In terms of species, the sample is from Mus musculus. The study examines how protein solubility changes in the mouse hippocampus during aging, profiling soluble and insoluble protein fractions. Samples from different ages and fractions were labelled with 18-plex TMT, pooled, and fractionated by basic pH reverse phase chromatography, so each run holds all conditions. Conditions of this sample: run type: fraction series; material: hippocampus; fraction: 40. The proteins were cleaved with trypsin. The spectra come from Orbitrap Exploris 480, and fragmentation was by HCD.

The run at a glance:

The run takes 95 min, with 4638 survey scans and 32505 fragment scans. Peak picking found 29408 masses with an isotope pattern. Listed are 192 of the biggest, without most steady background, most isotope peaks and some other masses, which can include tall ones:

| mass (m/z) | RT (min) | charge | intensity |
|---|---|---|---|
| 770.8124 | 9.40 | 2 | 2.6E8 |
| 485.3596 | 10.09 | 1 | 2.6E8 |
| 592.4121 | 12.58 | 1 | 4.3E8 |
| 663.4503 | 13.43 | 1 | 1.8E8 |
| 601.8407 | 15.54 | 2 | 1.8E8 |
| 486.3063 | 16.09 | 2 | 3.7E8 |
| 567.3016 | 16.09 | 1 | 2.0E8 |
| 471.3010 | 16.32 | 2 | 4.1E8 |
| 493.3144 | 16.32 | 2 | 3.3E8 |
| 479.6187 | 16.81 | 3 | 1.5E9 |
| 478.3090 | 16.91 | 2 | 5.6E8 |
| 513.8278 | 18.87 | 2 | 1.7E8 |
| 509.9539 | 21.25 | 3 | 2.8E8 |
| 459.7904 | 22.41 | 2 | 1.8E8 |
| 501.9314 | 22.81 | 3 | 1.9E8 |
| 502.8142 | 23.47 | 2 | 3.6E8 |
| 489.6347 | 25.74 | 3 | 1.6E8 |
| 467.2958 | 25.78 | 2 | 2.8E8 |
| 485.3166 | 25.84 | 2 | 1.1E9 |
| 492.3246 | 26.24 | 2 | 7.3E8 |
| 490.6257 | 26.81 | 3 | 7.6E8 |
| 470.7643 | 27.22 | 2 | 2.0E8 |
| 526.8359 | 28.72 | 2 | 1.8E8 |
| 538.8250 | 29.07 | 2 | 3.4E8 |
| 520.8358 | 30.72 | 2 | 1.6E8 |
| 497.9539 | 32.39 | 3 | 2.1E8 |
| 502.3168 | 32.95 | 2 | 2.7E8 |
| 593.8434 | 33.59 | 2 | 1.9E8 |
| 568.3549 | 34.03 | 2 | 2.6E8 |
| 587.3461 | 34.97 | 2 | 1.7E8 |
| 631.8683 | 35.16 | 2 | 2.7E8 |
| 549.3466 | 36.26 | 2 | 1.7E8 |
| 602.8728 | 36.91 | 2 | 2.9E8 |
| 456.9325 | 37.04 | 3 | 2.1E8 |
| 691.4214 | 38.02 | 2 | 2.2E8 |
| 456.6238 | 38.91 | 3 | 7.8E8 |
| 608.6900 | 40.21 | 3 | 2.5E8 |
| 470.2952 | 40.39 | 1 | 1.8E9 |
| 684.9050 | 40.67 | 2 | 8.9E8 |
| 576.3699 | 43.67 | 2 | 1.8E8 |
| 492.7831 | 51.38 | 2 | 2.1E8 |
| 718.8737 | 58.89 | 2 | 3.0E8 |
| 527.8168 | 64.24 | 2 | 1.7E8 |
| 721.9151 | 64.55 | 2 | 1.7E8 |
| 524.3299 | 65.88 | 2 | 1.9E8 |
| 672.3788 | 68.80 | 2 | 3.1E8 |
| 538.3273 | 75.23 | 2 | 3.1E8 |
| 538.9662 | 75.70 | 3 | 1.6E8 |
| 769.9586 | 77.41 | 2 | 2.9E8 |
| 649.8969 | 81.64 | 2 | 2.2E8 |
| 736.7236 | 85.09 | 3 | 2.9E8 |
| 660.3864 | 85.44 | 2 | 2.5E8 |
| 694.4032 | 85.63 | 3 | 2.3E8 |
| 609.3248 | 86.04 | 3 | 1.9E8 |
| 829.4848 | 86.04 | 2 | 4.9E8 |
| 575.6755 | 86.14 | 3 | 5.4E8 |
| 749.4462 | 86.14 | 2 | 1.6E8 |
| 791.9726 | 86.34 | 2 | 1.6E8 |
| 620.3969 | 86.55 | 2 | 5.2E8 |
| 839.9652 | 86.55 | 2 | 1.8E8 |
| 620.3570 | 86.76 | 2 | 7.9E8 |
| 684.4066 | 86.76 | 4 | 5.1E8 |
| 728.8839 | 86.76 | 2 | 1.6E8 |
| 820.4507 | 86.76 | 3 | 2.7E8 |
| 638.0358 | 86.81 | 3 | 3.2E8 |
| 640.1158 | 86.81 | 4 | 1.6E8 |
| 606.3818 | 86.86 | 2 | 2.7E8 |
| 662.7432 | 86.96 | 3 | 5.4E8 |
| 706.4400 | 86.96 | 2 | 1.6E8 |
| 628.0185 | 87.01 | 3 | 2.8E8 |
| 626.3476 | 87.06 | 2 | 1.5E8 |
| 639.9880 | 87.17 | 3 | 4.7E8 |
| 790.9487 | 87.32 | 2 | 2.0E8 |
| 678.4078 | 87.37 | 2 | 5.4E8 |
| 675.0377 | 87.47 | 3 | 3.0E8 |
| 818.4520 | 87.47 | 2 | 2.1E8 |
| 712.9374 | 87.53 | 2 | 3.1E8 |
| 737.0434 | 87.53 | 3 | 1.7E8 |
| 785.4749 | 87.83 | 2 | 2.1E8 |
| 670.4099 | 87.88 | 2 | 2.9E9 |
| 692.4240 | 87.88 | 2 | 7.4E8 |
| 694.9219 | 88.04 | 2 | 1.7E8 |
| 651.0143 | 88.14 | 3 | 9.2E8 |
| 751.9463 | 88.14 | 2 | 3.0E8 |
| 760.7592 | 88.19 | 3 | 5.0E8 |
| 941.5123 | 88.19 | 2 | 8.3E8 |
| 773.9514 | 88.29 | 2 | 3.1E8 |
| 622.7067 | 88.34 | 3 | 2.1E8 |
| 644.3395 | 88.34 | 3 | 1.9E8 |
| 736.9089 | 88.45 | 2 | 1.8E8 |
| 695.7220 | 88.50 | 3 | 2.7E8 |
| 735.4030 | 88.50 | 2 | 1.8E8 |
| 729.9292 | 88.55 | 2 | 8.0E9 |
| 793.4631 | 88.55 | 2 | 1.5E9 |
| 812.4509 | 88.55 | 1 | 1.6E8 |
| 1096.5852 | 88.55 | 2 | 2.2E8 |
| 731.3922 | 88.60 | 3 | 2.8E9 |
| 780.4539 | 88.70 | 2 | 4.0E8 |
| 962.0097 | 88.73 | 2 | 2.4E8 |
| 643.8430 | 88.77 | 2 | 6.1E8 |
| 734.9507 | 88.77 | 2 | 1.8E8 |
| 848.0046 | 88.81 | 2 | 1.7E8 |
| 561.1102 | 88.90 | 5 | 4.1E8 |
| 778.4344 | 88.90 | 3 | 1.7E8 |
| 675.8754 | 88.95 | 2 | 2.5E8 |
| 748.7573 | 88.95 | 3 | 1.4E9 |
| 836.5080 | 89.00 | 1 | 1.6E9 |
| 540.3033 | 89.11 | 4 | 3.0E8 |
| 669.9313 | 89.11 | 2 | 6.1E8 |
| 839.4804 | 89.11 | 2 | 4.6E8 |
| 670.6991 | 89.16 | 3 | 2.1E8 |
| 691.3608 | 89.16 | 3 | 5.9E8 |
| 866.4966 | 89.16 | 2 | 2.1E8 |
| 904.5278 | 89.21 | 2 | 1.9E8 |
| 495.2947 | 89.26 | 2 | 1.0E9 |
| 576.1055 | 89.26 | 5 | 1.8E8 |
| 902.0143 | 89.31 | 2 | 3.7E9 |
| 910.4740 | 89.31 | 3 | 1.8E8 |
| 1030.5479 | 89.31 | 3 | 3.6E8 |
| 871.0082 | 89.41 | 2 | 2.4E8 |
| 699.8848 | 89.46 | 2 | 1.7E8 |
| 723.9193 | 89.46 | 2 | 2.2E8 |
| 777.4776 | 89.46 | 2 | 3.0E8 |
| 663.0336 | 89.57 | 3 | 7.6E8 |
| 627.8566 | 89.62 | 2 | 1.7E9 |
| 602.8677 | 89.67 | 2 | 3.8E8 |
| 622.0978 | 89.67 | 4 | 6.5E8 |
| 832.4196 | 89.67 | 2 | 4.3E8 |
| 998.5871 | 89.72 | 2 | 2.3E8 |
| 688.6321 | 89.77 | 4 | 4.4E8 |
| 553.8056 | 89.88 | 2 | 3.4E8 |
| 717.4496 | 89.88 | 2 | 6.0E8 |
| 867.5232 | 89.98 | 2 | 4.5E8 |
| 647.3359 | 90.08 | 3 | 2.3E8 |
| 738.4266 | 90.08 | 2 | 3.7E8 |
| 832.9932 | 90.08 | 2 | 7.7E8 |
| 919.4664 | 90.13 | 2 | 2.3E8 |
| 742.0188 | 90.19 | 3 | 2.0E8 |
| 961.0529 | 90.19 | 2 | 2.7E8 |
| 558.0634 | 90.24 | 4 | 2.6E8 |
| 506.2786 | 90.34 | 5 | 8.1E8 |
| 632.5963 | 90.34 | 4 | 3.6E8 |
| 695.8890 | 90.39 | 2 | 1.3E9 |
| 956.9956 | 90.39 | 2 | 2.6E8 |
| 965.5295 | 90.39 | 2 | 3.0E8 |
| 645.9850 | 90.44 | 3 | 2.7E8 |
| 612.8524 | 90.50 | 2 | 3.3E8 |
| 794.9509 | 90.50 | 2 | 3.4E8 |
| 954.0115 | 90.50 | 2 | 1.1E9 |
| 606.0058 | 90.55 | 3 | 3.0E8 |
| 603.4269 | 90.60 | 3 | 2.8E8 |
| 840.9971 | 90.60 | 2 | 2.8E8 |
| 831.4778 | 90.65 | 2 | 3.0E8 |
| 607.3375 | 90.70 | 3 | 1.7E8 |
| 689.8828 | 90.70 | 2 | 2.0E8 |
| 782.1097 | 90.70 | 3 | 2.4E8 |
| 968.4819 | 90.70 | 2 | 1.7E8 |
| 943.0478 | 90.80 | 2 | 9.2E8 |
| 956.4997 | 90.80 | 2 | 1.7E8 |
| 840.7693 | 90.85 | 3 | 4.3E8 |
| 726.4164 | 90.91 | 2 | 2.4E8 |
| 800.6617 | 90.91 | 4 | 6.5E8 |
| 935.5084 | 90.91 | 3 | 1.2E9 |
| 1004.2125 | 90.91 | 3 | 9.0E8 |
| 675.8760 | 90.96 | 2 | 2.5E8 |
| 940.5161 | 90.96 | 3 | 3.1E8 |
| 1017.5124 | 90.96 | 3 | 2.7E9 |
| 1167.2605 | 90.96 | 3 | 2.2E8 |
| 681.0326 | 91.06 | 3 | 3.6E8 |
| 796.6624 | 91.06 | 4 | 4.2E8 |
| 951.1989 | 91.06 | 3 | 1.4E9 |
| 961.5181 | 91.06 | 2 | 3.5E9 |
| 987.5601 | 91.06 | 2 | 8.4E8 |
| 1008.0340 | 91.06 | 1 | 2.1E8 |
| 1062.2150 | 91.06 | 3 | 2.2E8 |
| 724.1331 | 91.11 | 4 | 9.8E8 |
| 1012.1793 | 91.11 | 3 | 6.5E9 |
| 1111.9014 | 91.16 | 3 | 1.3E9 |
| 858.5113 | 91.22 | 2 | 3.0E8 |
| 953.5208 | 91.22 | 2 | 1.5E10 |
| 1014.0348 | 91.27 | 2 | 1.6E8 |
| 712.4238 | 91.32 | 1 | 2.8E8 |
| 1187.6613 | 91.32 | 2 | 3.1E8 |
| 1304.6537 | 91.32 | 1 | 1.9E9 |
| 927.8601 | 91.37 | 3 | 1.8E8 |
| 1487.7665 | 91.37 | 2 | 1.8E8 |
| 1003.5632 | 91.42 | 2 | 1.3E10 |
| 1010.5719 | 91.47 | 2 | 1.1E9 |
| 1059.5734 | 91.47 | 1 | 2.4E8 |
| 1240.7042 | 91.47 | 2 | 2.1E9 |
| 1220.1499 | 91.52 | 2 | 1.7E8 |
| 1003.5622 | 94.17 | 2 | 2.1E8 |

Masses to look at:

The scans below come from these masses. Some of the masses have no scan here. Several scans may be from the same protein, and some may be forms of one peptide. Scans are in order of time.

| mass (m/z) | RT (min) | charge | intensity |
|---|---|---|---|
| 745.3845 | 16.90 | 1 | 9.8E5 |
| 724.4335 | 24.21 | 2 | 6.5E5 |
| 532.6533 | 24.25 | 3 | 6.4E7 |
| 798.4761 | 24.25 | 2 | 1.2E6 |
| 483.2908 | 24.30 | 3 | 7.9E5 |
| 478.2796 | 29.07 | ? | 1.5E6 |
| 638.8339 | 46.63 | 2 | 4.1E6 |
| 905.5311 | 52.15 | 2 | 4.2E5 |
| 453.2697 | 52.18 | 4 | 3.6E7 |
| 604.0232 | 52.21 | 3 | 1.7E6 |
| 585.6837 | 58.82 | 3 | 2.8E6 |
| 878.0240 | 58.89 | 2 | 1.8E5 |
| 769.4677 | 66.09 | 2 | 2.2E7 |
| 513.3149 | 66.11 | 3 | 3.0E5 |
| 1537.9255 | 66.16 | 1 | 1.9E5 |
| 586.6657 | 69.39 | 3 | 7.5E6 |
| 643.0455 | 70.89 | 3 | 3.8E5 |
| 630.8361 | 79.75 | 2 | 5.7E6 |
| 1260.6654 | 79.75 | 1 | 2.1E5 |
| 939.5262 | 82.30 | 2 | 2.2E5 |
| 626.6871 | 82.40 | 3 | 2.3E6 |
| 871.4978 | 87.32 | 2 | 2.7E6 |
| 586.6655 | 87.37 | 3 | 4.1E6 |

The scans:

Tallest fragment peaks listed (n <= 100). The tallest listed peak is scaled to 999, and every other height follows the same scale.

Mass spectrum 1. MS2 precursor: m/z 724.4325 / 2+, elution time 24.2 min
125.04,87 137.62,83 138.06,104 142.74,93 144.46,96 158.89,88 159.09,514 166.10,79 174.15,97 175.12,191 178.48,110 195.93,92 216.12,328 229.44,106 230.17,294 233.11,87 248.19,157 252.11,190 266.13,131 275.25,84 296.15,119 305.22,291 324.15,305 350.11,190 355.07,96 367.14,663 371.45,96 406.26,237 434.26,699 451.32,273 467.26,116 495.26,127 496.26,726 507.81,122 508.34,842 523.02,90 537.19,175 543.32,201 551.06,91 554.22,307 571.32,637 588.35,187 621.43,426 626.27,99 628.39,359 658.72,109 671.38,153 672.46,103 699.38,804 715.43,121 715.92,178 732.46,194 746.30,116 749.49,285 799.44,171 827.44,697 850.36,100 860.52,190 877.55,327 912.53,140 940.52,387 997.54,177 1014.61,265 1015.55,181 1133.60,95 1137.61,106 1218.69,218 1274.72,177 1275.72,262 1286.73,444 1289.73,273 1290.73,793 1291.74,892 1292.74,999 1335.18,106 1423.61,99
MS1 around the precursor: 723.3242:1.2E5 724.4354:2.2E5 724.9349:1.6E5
Proposed peptide: [+304.2071]-EHQQLGK[+304.2071] [99%]
Protein: Citramalyl-CoA lyase, mitochondrial (Clybl, Q8R4N0)
Fragment matches:
305.22 intact tag
406.26 a1
434.26 b1
451.32 y1
507.81 y6++
508.34 y2
543.32 a2
571.32 b2
621.43 y3
671.38 a3
699.38 b3
715.43 parent-H2O++
715.92 parent-NH3++
732.46 y4-NH3
749.49 y4
799.44 a4
827.44 b4
860.52 y5-NH3
877.55 y5
912.53 a5
940.52 b5
997.54 b6
1014.61 y6

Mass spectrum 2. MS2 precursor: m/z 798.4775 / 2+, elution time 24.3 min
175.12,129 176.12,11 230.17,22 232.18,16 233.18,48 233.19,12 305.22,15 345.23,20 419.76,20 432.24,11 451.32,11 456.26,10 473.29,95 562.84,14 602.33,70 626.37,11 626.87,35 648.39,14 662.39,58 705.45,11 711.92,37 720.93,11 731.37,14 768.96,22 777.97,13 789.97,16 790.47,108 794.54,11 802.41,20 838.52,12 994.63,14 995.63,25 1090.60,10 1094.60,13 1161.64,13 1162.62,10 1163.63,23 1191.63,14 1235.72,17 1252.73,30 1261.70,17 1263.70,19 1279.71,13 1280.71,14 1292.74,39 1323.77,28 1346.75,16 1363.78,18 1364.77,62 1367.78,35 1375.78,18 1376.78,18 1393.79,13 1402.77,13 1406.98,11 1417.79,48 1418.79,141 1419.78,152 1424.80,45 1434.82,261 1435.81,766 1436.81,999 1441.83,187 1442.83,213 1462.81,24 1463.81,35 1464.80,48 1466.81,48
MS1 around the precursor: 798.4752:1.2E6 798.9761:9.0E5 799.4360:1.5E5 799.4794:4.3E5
Proposed peptide: [+304.2071]-GK[+304.2071]AEEQAVR [90%]
Protein: Plectin (Plec, Q9QXS1)
Fragment matches:
175.12 y1
305.22 intact tag
345.23 y3
456.26 y4-NH3
473.29 y4
602.33 y5
626.37 b6++
731.37 y6
794.54 b2
802.41 y7
994.63 b4

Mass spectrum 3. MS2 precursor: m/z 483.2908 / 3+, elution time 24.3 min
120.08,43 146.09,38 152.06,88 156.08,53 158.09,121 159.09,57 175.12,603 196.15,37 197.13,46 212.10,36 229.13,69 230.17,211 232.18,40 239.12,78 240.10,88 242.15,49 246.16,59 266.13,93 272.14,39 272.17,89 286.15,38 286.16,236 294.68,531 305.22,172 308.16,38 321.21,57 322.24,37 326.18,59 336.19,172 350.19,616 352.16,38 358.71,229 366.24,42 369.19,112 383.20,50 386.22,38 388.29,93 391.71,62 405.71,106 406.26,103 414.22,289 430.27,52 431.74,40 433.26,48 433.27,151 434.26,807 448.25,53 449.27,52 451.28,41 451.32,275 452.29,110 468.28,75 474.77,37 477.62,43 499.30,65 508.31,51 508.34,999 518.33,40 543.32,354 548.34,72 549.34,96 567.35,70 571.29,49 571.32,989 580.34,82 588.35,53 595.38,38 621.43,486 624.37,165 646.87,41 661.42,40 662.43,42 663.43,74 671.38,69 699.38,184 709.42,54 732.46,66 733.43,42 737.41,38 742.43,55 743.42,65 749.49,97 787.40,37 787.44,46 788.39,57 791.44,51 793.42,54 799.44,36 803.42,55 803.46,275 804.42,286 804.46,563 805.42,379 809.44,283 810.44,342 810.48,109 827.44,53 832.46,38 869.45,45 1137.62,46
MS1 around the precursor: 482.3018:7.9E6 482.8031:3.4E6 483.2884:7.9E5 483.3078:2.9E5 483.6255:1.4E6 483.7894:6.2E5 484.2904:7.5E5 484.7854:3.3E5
Same neutral mass as scan 1, at another charge and at about the same time. The peaks in common include that scan's b1, b2, b3, b4, y1, y2, y3 and y4.
Proposed peptide: [+304.2071]-EHQQLGK[+304.2071] [98%]
Protein: Citramalyl-CoA lyase, mitochondrial (Clybl, Q8R4N0)
Fragment matches:
242.15 internal QL
266.13 internal HQ
286.16 b2++
305.22 intact tag
350.19 b3++
405.71 b4-NH3++
406.26 a1
414.22 b4++
434.26 b1
451.32 y1
477.62 parent-NH3+++
508.34 y2
543.32 a2
571.32 b2
621.43 y3
671.38 a3
699.38 b3
732.46 y4-NH3
749.49 y4
799.44 a4
827.44 b4

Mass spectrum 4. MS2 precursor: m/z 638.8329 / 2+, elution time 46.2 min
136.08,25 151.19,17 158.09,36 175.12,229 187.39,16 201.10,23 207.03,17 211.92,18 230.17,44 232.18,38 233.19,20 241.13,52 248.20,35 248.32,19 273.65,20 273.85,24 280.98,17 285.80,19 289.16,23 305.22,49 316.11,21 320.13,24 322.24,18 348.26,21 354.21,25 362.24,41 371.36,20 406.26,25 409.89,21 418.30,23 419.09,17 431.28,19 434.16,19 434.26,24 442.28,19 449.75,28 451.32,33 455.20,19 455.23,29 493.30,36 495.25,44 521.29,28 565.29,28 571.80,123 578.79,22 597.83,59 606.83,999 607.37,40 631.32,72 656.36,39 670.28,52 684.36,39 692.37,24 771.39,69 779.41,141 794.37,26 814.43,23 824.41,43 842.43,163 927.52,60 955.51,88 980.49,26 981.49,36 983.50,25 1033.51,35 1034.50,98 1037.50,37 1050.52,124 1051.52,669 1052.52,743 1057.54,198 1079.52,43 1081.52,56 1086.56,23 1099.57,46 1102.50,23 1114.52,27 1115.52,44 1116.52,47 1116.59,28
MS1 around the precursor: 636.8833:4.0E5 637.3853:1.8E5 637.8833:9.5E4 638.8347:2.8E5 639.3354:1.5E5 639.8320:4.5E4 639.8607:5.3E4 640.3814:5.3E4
Proposed peptide: [+304.2071]-ESYSALM[+15.9949]R [90%]
Protein: Plectin (Plec, Q9QXS1)
Fragment matches:
136.08 Y immonium
158.09 y1-NH3
175.12 y1
305.22 intact tag
406.26 a1
434.26 b1
442.28 y4-CH4SO
493.30 a2
521.29 b2
606.83 parent-CH4SO++
656.36 a3
684.36 b3
692.37 y6-CH4SO
771.39 b4
779.41 y7-CH4SO
814.43 a5
824.41 b5-H2O
842.43 b5
927.52 a6
955.51 b6

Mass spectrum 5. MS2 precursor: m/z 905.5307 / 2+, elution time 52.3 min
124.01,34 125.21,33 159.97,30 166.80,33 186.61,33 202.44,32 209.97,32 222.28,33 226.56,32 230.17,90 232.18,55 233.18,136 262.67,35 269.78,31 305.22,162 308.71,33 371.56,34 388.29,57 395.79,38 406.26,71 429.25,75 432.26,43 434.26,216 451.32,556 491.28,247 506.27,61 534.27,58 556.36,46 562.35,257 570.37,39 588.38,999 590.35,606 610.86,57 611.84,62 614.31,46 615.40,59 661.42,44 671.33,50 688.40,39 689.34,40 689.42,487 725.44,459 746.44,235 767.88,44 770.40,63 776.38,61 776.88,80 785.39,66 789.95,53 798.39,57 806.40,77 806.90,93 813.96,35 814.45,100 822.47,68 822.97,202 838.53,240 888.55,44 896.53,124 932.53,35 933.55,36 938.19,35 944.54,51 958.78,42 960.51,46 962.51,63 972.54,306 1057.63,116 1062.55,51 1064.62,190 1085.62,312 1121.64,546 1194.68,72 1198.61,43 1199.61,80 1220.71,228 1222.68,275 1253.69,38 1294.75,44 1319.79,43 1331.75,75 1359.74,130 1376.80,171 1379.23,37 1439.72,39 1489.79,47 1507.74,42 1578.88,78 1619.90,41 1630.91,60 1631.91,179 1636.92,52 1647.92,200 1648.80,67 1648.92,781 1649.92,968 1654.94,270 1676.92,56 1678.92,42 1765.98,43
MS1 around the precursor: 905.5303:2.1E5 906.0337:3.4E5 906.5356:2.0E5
Proposed peptide: [+304.2071]-EGVVGPELHHK[+304.2071] [99%]
Protein: Plectin (Plec, Q9QXS1)
Fragment matches:
305.22 intact tag
406.26 a1
434.26 b1
451.32 y1
491.28 b2
562.35 a3
570.37 y2-H2O
588.38 y2
590.35 b3
610.86 y8++
611.84 b9++
614.31 internal PELHH
661.42 a4
689.42 b4
725.44 y3
746.44 b5
838.53 y4
896.53 parent-H2O++
944.54 a7
972.54 b7
1057.63 a8
1064.62 y6
1085.62 b8
1121.64 y7
1194.68 a9
1220.71 y8
1222.68 b9
1319.79 y9
1331.75 a10
1359.74 b10
1376.80 y10

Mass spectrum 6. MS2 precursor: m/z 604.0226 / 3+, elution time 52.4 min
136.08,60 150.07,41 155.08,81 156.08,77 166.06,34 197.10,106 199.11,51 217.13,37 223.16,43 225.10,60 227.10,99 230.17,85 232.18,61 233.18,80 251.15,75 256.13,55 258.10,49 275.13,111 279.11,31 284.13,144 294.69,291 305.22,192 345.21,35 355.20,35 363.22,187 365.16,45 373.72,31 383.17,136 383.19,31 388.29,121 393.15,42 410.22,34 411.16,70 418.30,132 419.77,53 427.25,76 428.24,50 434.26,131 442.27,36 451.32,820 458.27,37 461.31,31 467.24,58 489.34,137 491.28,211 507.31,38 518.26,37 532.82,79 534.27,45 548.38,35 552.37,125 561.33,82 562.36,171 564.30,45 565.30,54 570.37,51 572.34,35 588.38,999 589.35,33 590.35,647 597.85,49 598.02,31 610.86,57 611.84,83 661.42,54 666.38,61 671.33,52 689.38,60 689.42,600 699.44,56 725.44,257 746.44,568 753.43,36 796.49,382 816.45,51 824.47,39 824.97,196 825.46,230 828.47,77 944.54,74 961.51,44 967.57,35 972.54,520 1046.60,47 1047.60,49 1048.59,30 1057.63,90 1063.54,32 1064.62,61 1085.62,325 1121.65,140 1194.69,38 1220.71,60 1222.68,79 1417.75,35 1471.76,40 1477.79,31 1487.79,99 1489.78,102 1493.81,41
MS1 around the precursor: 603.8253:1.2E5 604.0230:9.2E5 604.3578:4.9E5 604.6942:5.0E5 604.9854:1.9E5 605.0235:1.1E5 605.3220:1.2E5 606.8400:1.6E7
The same neutral mass as scan 5, in a different charge state and at about the same time. Shared peaks include scan 5's b9++, y1, y2, y3, y6, y7, y8 and y8++.
Proposed peptide: [+304.2071]-EGVVGPELHHK[+304.2071] [99%]
Protein: Plectin (Plec, Q9QXS1)
Fragment matches:
155.08 internal GP
199.11 internal PE-CO
223.16 internal LH-CO
227.10 internal PE
251.15 internal LH
275.13 internal HH
284.13 internal GPE
294.69 y2++
305.22 intact tag
363.22 y3++
383.19 internal VGPE
419.77 y4++
434.26 b1
451.32 y1
491.28 b2
532.82 y6++
561.33 y7++
562.36 a3
570.37 y2-H2O
572.34 b3-H2O
588.38 y2
590.35 b3
598.02 parent-H2O+++
610.86 y8++
611.84 b9++
661.42 a4
689.42 b4
725.44 y3
746.44 b5
944.54 a7
967.57 y5
972.54 b7
1047.60 y6-NH3
1057.63 a8
1064.62 y6
1085.62 b8
1121.65 y7
1194.69 a9
1220.71 y8
1222.68 b9

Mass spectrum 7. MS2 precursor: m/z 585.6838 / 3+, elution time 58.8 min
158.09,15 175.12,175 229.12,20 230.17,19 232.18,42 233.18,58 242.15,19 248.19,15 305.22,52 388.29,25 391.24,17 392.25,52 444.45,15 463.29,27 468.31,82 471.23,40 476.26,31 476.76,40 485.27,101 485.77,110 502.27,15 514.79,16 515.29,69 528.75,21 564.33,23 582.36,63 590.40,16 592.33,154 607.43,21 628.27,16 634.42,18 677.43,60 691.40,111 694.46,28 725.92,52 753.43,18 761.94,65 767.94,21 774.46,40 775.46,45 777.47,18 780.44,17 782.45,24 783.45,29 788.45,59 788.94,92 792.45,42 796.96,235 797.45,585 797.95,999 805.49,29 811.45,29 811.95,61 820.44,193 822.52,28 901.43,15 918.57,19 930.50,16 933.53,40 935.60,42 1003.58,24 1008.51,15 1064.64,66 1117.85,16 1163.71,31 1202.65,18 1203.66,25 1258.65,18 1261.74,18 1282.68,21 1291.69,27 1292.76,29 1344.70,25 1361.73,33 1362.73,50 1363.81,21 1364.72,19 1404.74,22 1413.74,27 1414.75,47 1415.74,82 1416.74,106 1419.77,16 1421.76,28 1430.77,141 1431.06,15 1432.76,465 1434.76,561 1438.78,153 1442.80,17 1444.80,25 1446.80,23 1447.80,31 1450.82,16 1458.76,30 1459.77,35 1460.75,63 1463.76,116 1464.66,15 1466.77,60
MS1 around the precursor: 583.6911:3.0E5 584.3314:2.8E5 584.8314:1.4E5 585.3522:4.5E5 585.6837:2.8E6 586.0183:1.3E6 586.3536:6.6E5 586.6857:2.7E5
Proposed peptide: [+304.2071]-SAEVELQSK[+304.2071]R [99%]
Protein: Plectin (Plec, Q9QXS1)
Fragment matches:
158.09 y1-NH3
175.12 y1
305.22 intact tag
392.25 b1
463.29 b2
468.31 y5++
564.33 a3
582.36 y7++
590.40 y2-NH3
592.33 b3
607.43 y2
677.43 y3-NH3
691.40 b4
694.46 y3
782.45 b9-NH3++
792.45 a5
805.49 y4-NH3
820.44 b5
822.52 y4
918.57 y5-NH3
933.53 b6
935.60 y5
1064.64 y6
1163.71 y7
1292.76 y8
1363.81 y9

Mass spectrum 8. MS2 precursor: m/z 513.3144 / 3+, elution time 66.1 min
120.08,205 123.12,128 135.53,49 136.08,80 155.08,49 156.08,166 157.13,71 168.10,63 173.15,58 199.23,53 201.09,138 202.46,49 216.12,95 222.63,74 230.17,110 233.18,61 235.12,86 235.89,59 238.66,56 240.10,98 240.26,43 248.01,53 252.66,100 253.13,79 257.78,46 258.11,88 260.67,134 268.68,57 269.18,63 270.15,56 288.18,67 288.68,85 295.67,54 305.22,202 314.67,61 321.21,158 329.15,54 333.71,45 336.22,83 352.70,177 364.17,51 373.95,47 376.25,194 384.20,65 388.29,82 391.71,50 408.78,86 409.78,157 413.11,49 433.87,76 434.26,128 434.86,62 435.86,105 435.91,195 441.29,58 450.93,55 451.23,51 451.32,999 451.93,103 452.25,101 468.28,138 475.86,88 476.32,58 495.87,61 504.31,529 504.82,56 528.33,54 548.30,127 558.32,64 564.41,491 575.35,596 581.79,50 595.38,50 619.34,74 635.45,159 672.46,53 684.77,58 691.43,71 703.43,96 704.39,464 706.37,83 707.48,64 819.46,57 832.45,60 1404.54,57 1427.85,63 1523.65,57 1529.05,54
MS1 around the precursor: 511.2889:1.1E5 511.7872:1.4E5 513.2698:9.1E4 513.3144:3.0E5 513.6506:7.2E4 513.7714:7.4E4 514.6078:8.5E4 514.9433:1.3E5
Proposed peptide: [+304.2071]-AQAEQAALK[+304.2071] [99%]
Protein: Plectin (Plec, Q9QXS1)
Fragment matches:
305.22 intact tag
329.15 internal QAE
376.25 b1
451.32 y1
476.32 a2
504.31 b2
558.32 b3-NH3
564.41 y2
575.35 b3
635.45 y3
704.39 b4
832.45 b5

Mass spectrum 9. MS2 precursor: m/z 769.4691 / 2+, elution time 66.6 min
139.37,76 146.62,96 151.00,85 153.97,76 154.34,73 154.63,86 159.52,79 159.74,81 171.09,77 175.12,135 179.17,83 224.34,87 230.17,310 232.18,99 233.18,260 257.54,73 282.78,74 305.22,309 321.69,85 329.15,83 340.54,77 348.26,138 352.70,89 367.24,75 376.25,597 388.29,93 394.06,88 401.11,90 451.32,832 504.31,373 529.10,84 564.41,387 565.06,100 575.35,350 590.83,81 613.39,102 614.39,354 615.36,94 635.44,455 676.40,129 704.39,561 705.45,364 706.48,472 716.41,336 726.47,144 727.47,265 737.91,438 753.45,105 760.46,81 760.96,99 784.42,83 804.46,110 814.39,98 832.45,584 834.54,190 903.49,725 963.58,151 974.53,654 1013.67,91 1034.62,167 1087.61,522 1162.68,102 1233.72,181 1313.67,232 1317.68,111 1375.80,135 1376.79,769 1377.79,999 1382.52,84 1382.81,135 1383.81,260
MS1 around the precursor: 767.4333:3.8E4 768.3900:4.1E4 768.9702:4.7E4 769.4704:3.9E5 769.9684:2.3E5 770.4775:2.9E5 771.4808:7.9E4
The same neutral mass as scan 8, at another charge and at about the same time. The peaks in common include that scan's b1, b2, b3, b4, b5, y1, y2 and y3.
Proposed peptide: [+304.2071]-AQAEQAALK[+304.2071] [99%]
Protein: Plectin (Plec, Q9QXS1)
Fragment matches:
305.22 intact tag
329.15 internal QAE
348.26 a1
376.25 b1
451.32 y1
504.31 b2
564.41 y2
575.35 b3
635.44 y3
676.40 a4
704.39 b4
706.48 y4
760.46 parent-H2O++
760.96 parent-NH3++
804.46 a5
832.45 b5
834.54 y5
903.49 b6
963.58 y6
974.53 b7
1034.62 y7
1087.61 b8
1162.68 y8

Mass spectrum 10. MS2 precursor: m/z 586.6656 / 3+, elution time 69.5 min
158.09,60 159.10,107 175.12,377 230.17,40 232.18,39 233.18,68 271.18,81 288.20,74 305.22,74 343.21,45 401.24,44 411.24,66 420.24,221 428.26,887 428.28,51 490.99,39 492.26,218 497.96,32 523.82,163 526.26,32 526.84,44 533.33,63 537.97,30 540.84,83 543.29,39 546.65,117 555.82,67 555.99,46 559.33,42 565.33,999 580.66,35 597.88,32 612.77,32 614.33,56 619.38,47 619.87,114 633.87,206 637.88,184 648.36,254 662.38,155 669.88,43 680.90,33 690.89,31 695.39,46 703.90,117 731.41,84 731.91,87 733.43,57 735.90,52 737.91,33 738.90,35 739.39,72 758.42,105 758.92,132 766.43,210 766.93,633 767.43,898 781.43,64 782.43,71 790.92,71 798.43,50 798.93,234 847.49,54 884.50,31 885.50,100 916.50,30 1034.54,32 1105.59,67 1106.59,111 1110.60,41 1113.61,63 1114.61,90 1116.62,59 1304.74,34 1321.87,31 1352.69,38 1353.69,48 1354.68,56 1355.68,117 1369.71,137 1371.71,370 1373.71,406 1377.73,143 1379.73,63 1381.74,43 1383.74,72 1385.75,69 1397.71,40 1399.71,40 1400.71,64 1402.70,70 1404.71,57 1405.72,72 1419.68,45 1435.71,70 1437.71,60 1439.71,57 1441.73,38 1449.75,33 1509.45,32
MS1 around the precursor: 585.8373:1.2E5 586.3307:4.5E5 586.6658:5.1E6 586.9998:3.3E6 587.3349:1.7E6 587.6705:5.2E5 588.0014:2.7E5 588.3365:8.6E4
Proposed peptide: [+304.2071]-DLDK[+304.2071]ADGM[+15.9949]IR [99%]
Protein: Plectin (Plec, Q9QXS1)
Fragment matches:
158.09 y1-NH3
175.12 y1
271.18 y2-NH3
288.20 y2
305.22 intact tag
420.24 b1
428.26 y4-CH4SO
492.26 y4
523.82 y7-CH4SO++
533.33 b2
540.84 b4++
543.29 y5-CH4SO
555.82 y7++
565.33 parent-CH4SO+++
580.66 parent-H2O+++
614.33 y6-CH4SO
633.87 b6++
637.88 y9-CH4SO++
648.36 b3
662.38 b7++
669.88 y9++
735.90 b8++

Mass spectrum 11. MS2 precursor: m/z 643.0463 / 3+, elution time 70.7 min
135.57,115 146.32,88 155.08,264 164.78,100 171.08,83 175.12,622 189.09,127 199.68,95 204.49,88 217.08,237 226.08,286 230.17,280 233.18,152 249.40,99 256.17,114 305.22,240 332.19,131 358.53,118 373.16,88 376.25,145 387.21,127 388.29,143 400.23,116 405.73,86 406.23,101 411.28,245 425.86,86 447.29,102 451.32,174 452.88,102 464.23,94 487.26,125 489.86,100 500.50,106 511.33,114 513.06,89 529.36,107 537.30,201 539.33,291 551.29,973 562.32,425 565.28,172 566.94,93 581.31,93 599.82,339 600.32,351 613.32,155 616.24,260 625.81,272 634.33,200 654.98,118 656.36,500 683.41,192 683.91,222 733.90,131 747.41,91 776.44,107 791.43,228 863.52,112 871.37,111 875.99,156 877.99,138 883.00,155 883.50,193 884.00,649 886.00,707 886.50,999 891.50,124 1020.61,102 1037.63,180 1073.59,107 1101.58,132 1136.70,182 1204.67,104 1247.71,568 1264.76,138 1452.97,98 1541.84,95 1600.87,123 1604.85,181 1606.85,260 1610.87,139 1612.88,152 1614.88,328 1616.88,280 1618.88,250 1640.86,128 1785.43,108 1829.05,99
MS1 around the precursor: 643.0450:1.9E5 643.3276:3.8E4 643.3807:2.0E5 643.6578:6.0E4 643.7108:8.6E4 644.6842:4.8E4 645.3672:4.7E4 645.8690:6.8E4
Proposed peptide: [+304.2071]-AADTQVSETLK[+304.2071]R [99%]
Protein: Stalled ribosome sensor GCN1 (Gcn1, E9PVA8)
Fragment matches:
175.12 y1
305.22 intact tag
376.25 b1
411.28 y4++
447.29 b2
562.32 b3
683.41 y9++
683.91 y9++ M+1
776.44 y11++
791.43 b5
1020.61 y6-NH3
1037.63 y6
1136.70 y7
1264.76 y8

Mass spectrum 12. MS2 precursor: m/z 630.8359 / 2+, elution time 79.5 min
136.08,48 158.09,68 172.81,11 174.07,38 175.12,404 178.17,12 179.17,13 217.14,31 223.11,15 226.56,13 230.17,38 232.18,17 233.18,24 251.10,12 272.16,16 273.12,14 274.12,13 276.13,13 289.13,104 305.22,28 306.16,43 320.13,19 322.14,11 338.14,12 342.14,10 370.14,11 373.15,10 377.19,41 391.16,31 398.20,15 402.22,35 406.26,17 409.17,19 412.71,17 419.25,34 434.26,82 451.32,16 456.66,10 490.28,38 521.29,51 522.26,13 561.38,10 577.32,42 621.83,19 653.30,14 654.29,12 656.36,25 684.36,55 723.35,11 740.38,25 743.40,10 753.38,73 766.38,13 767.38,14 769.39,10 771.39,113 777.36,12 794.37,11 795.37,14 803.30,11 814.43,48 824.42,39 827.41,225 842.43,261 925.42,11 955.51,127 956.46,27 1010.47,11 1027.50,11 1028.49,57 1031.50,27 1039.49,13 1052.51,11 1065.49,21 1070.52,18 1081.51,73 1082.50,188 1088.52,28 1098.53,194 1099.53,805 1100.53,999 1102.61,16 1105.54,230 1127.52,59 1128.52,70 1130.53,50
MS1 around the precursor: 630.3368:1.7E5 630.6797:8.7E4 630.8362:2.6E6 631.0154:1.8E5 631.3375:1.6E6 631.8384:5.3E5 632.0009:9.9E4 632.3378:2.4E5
Against scan 4, the neutral mass is about 15.99 Da lighter. Recurring here: that scan's b1, b2, b3, b4, b5, b6 and y1.
Proposed peptide: [+304.2071]-ESYSALMR [99%]
Protein: Plectin (Plec, Q9QXS1)
Fragment matches:
136.08 Y immonium
158.09 y1-NH3
175.12 y1
272.16 internal SAL
289.13 y2-NH3
305.22 intact tag
306.16 y2
320.13 internal SYS-H2O
322.14 internal YSA
338.14 internal SYS
402.22 y3-NH3
406.26 a1
409.17 internal SYSA
419.25 y3
434.26 b1
490.28 y4
521.29 b2
577.32 y5
621.83 parent-H2O++
656.36 a3
684.36 b3
723.35 y6-NH3
740.38 y6
743.40 a4
753.38 b4-H2O
771.39 b4
814.43 a5
824.42 b5-H2O
827.41 y7
842.43 b5
955.51 b6

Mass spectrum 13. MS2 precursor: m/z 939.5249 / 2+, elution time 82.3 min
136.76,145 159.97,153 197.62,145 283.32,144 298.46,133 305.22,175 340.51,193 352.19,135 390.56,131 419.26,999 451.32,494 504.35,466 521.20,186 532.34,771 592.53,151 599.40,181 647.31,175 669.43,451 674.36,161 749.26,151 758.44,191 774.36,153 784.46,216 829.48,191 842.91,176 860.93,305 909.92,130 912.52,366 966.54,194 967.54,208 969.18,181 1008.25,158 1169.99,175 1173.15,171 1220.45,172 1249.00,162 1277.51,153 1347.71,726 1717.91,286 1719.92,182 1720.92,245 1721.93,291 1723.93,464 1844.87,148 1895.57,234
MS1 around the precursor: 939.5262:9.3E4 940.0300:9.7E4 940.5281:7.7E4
Proposed peptide: [+304.2071]-NIPEAHQDAFK[+304.2071] [99%]
Protein: ATP-dependent zinc metalloprotease YME1L1 (Yme1l1, O88967)
Fragment matches:
305.22 intact tag
419.26 b1
451.32 y1
504.35 a2
532.34 b2
669.43 y3
758.44 b4
784.46 y4
829.48 b5
912.52 y5
966.54 b6
967.54 b6 M+1

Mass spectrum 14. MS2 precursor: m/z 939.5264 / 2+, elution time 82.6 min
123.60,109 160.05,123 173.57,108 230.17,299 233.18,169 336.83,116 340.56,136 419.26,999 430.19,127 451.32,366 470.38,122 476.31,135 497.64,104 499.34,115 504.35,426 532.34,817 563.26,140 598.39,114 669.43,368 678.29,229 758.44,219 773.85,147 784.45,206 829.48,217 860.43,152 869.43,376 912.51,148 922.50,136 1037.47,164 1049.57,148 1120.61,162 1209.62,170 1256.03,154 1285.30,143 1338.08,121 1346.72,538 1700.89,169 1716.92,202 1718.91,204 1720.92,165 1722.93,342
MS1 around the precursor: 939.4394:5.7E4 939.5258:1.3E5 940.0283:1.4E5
Same precursor as scan 13 and at about the same time. Shared peaks include that scan's b1, b2, b4, b5, y1, y3, y4 and y5.
Proposed peptide: [+304.2071]-NIPEAHQDAFK[+304.2071] [99%]
Protein: ATP-dependent zinc metalloprotease YME1L1 (Yme1l1, O88967)
Fragment matches:
419.26 b1
451.32 y1
504.35 a2
532.34 b2
563.26 internal PEAHQ
598.39 y2
669.43 y3
678.29 internal PEAHQD
758.44 b4
784.45 y4
829.48 b5
912.51 y5
1049.57 y6
1120.61 y7
1209.62 b8
1346.72 y9

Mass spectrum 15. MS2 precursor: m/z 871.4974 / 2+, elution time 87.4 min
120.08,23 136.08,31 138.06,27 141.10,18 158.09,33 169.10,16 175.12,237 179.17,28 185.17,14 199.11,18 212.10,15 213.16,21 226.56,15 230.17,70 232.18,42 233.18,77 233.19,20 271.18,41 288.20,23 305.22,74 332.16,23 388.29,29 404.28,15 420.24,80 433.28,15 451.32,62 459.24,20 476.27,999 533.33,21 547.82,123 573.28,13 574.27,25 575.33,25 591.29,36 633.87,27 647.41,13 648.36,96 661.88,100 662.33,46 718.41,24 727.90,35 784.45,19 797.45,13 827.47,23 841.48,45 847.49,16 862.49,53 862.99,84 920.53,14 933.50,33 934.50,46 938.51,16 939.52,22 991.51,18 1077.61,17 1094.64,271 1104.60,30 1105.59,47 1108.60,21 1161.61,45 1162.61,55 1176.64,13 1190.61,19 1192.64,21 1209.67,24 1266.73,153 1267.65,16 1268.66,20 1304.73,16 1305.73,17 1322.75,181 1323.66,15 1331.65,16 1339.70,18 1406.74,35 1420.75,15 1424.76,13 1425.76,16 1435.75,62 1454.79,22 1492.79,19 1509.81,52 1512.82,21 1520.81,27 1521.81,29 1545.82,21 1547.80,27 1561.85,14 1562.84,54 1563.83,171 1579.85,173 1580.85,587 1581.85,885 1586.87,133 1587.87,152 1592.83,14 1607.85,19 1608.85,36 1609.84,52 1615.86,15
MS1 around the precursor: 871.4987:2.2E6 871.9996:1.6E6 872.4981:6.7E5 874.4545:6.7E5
Relative to scan 10, this peptide measures about 15.99 Da lighter. Shared peaks include that scan's b1, b2, b3, b6++, y1 and y2. Moved by the same mass, divided by the ion's charge: that scan's b8++ to 727.90, y4 to 476.27, y7++ to 547.82, y9++ to 661.88.
Proposed peptide: [+304.2071]-DLDK[+304.2071]ADGMIR [99%]
Protein: Plectin (Plec, Q9QXS1)
Fragment matches:
158.09 y1-NH3
175.12 y1
271.18 y2-NH3
288.20 y2
305.22 intact tag
420.24 b1
459.24 y4-NH3
476.27 y4
533.33 b2
547.82 y7++
573.28 y5-H2O
574.27 y5-NH3
591.29 y5
633.87 b6++
648.36 b3
661.88 y9++
662.33 y6
727.90 b8++
784.45 b9++
862.49 parent-H2O++
862.99 parent-NH3++
1077.61 y7-NH3
1094.64 y7
1192.64 y8-NH3
1209.67 y8
1266.73 b6
1304.73 y9-H2O
1305.73 b7-H2O
1322.75 y9
1454.79 b8

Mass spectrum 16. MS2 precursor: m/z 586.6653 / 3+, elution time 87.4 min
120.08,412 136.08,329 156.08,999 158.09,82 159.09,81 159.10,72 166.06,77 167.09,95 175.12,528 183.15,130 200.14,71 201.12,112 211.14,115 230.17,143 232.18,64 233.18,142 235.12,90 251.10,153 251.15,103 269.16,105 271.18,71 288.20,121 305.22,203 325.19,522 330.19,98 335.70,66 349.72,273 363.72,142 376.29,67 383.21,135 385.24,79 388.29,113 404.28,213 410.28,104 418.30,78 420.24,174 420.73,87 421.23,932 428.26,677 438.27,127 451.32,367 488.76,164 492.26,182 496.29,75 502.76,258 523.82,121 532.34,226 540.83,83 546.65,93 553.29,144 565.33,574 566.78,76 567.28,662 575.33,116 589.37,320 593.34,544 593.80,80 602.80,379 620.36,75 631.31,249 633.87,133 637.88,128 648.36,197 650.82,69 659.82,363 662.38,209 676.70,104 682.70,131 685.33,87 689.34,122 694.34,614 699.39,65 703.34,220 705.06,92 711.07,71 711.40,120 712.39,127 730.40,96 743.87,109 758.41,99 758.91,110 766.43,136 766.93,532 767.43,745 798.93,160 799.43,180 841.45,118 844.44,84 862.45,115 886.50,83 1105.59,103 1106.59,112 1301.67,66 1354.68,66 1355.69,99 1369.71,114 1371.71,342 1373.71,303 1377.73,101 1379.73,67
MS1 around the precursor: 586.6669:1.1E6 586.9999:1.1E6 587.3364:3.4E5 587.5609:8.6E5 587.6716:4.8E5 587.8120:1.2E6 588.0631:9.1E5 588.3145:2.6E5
The same precursor as scan 10, but 18 min later. Recurring here: that scan's b1, b3, b4++, b6++, b7++, y1, y2 and y4.
Proposed peptide: [+304.2071]-DLDK[+304.2071]ADGM[+15.9949]IR [90%]
Protein: Plectin (Plec, Q9QXS1)
Fragment matches:
158.09 y1-NH3
175.12 y1
271.18 y2-NH3
288.20 y2
305.22 intact tag
420.24 b1
428.26 y4-CH4SO
492.26 y4
540.83 b4++
565.33 parent-CH4SO+++
620.36 a3
633.87 b6++
648.36 b3
662.38 b7++

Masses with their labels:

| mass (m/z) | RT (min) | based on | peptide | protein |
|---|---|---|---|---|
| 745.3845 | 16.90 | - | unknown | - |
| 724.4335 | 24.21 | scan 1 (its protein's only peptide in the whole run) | [+304.2071]-EHQQLGK[+304.2071] | Clybl (rests on one peptide) |
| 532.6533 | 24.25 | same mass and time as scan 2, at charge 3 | [+304.2071]-GK[+304.2071]AEEQAVR | Plec |
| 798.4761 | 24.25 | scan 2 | [+304.2071]-GK[+304.2071]AEEQAVR | Plec |
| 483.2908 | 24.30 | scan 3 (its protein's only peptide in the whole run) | [+304.2071]-EHQQLGK[+304.2071] | Clybl (rests on one peptide) |
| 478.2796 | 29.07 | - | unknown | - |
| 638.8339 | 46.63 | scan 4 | [+304.2071]-ESYSALM[+15.9949]R | Plec |
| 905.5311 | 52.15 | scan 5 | [+304.2071]-EGVVGPELHHK[+304.2071] | Plec |
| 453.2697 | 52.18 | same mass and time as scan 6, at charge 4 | [+304.2071]-EGVVGPELHHK[+304.2071] | Plec |
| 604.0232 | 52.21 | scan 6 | [+304.2071]-EGVVGPELHHK[+304.2071] | Plec |
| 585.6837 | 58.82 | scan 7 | [+304.2071]-SAEVELQSK[+304.2071]R | Plec |
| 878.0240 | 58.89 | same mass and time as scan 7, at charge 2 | [+304.2071]-SAEVELQSK[+304.2071]R | Plec |
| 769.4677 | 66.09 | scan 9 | [+304.2071]-AQAEQAALK[+304.2071] | Plec |
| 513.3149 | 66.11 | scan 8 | [+304.2071]-AQAEQAALK[+304.2071] | Plec |
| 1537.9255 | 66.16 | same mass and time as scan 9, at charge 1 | [+304.2071]-AQAEQAALK[+304.2071] | Plec |
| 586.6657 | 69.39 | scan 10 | [+304.2071]-DLDK[+304.2071]ADGM[+15.9949]IR | Plec |
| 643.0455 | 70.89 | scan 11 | [+304.2071]-AADTQVSETLK[+304.2071]R | Gcn1 |
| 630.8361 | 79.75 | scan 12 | [+304.2071]-ESYSALMR | Plec |
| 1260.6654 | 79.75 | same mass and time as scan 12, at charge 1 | [+304.2071]-ESYSALMR | Plec |
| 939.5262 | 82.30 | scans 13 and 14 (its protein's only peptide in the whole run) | [+304.2071]-NIPEAHQDAFK[+304.2071] | Yme1l1 (rests on one peptide) |
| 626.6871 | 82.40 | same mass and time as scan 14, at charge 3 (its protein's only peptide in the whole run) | [+304.2071]-NIPEAHQDAFK[+304.2071] | Yme1l1 (rests on one peptide) |
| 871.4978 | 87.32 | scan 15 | [+304.2071]-DLDK[+304.2071]ADGMIR | Plec |
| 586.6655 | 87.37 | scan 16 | [+304.2071]-DLDK[+304.2071]ADGM[+15.9949]IR | Plec |

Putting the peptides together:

- Scans 2, 4, 5, 6, 7, 8, 9, 10, 12, 15 and 16: 6 peptides of Plectin (Plec, Q9QXS1). These scans cover residues 589-598, 801-808, 1718-1727, 1822-1830, 2295-2303 and 2900-2910 of its 4691 residues.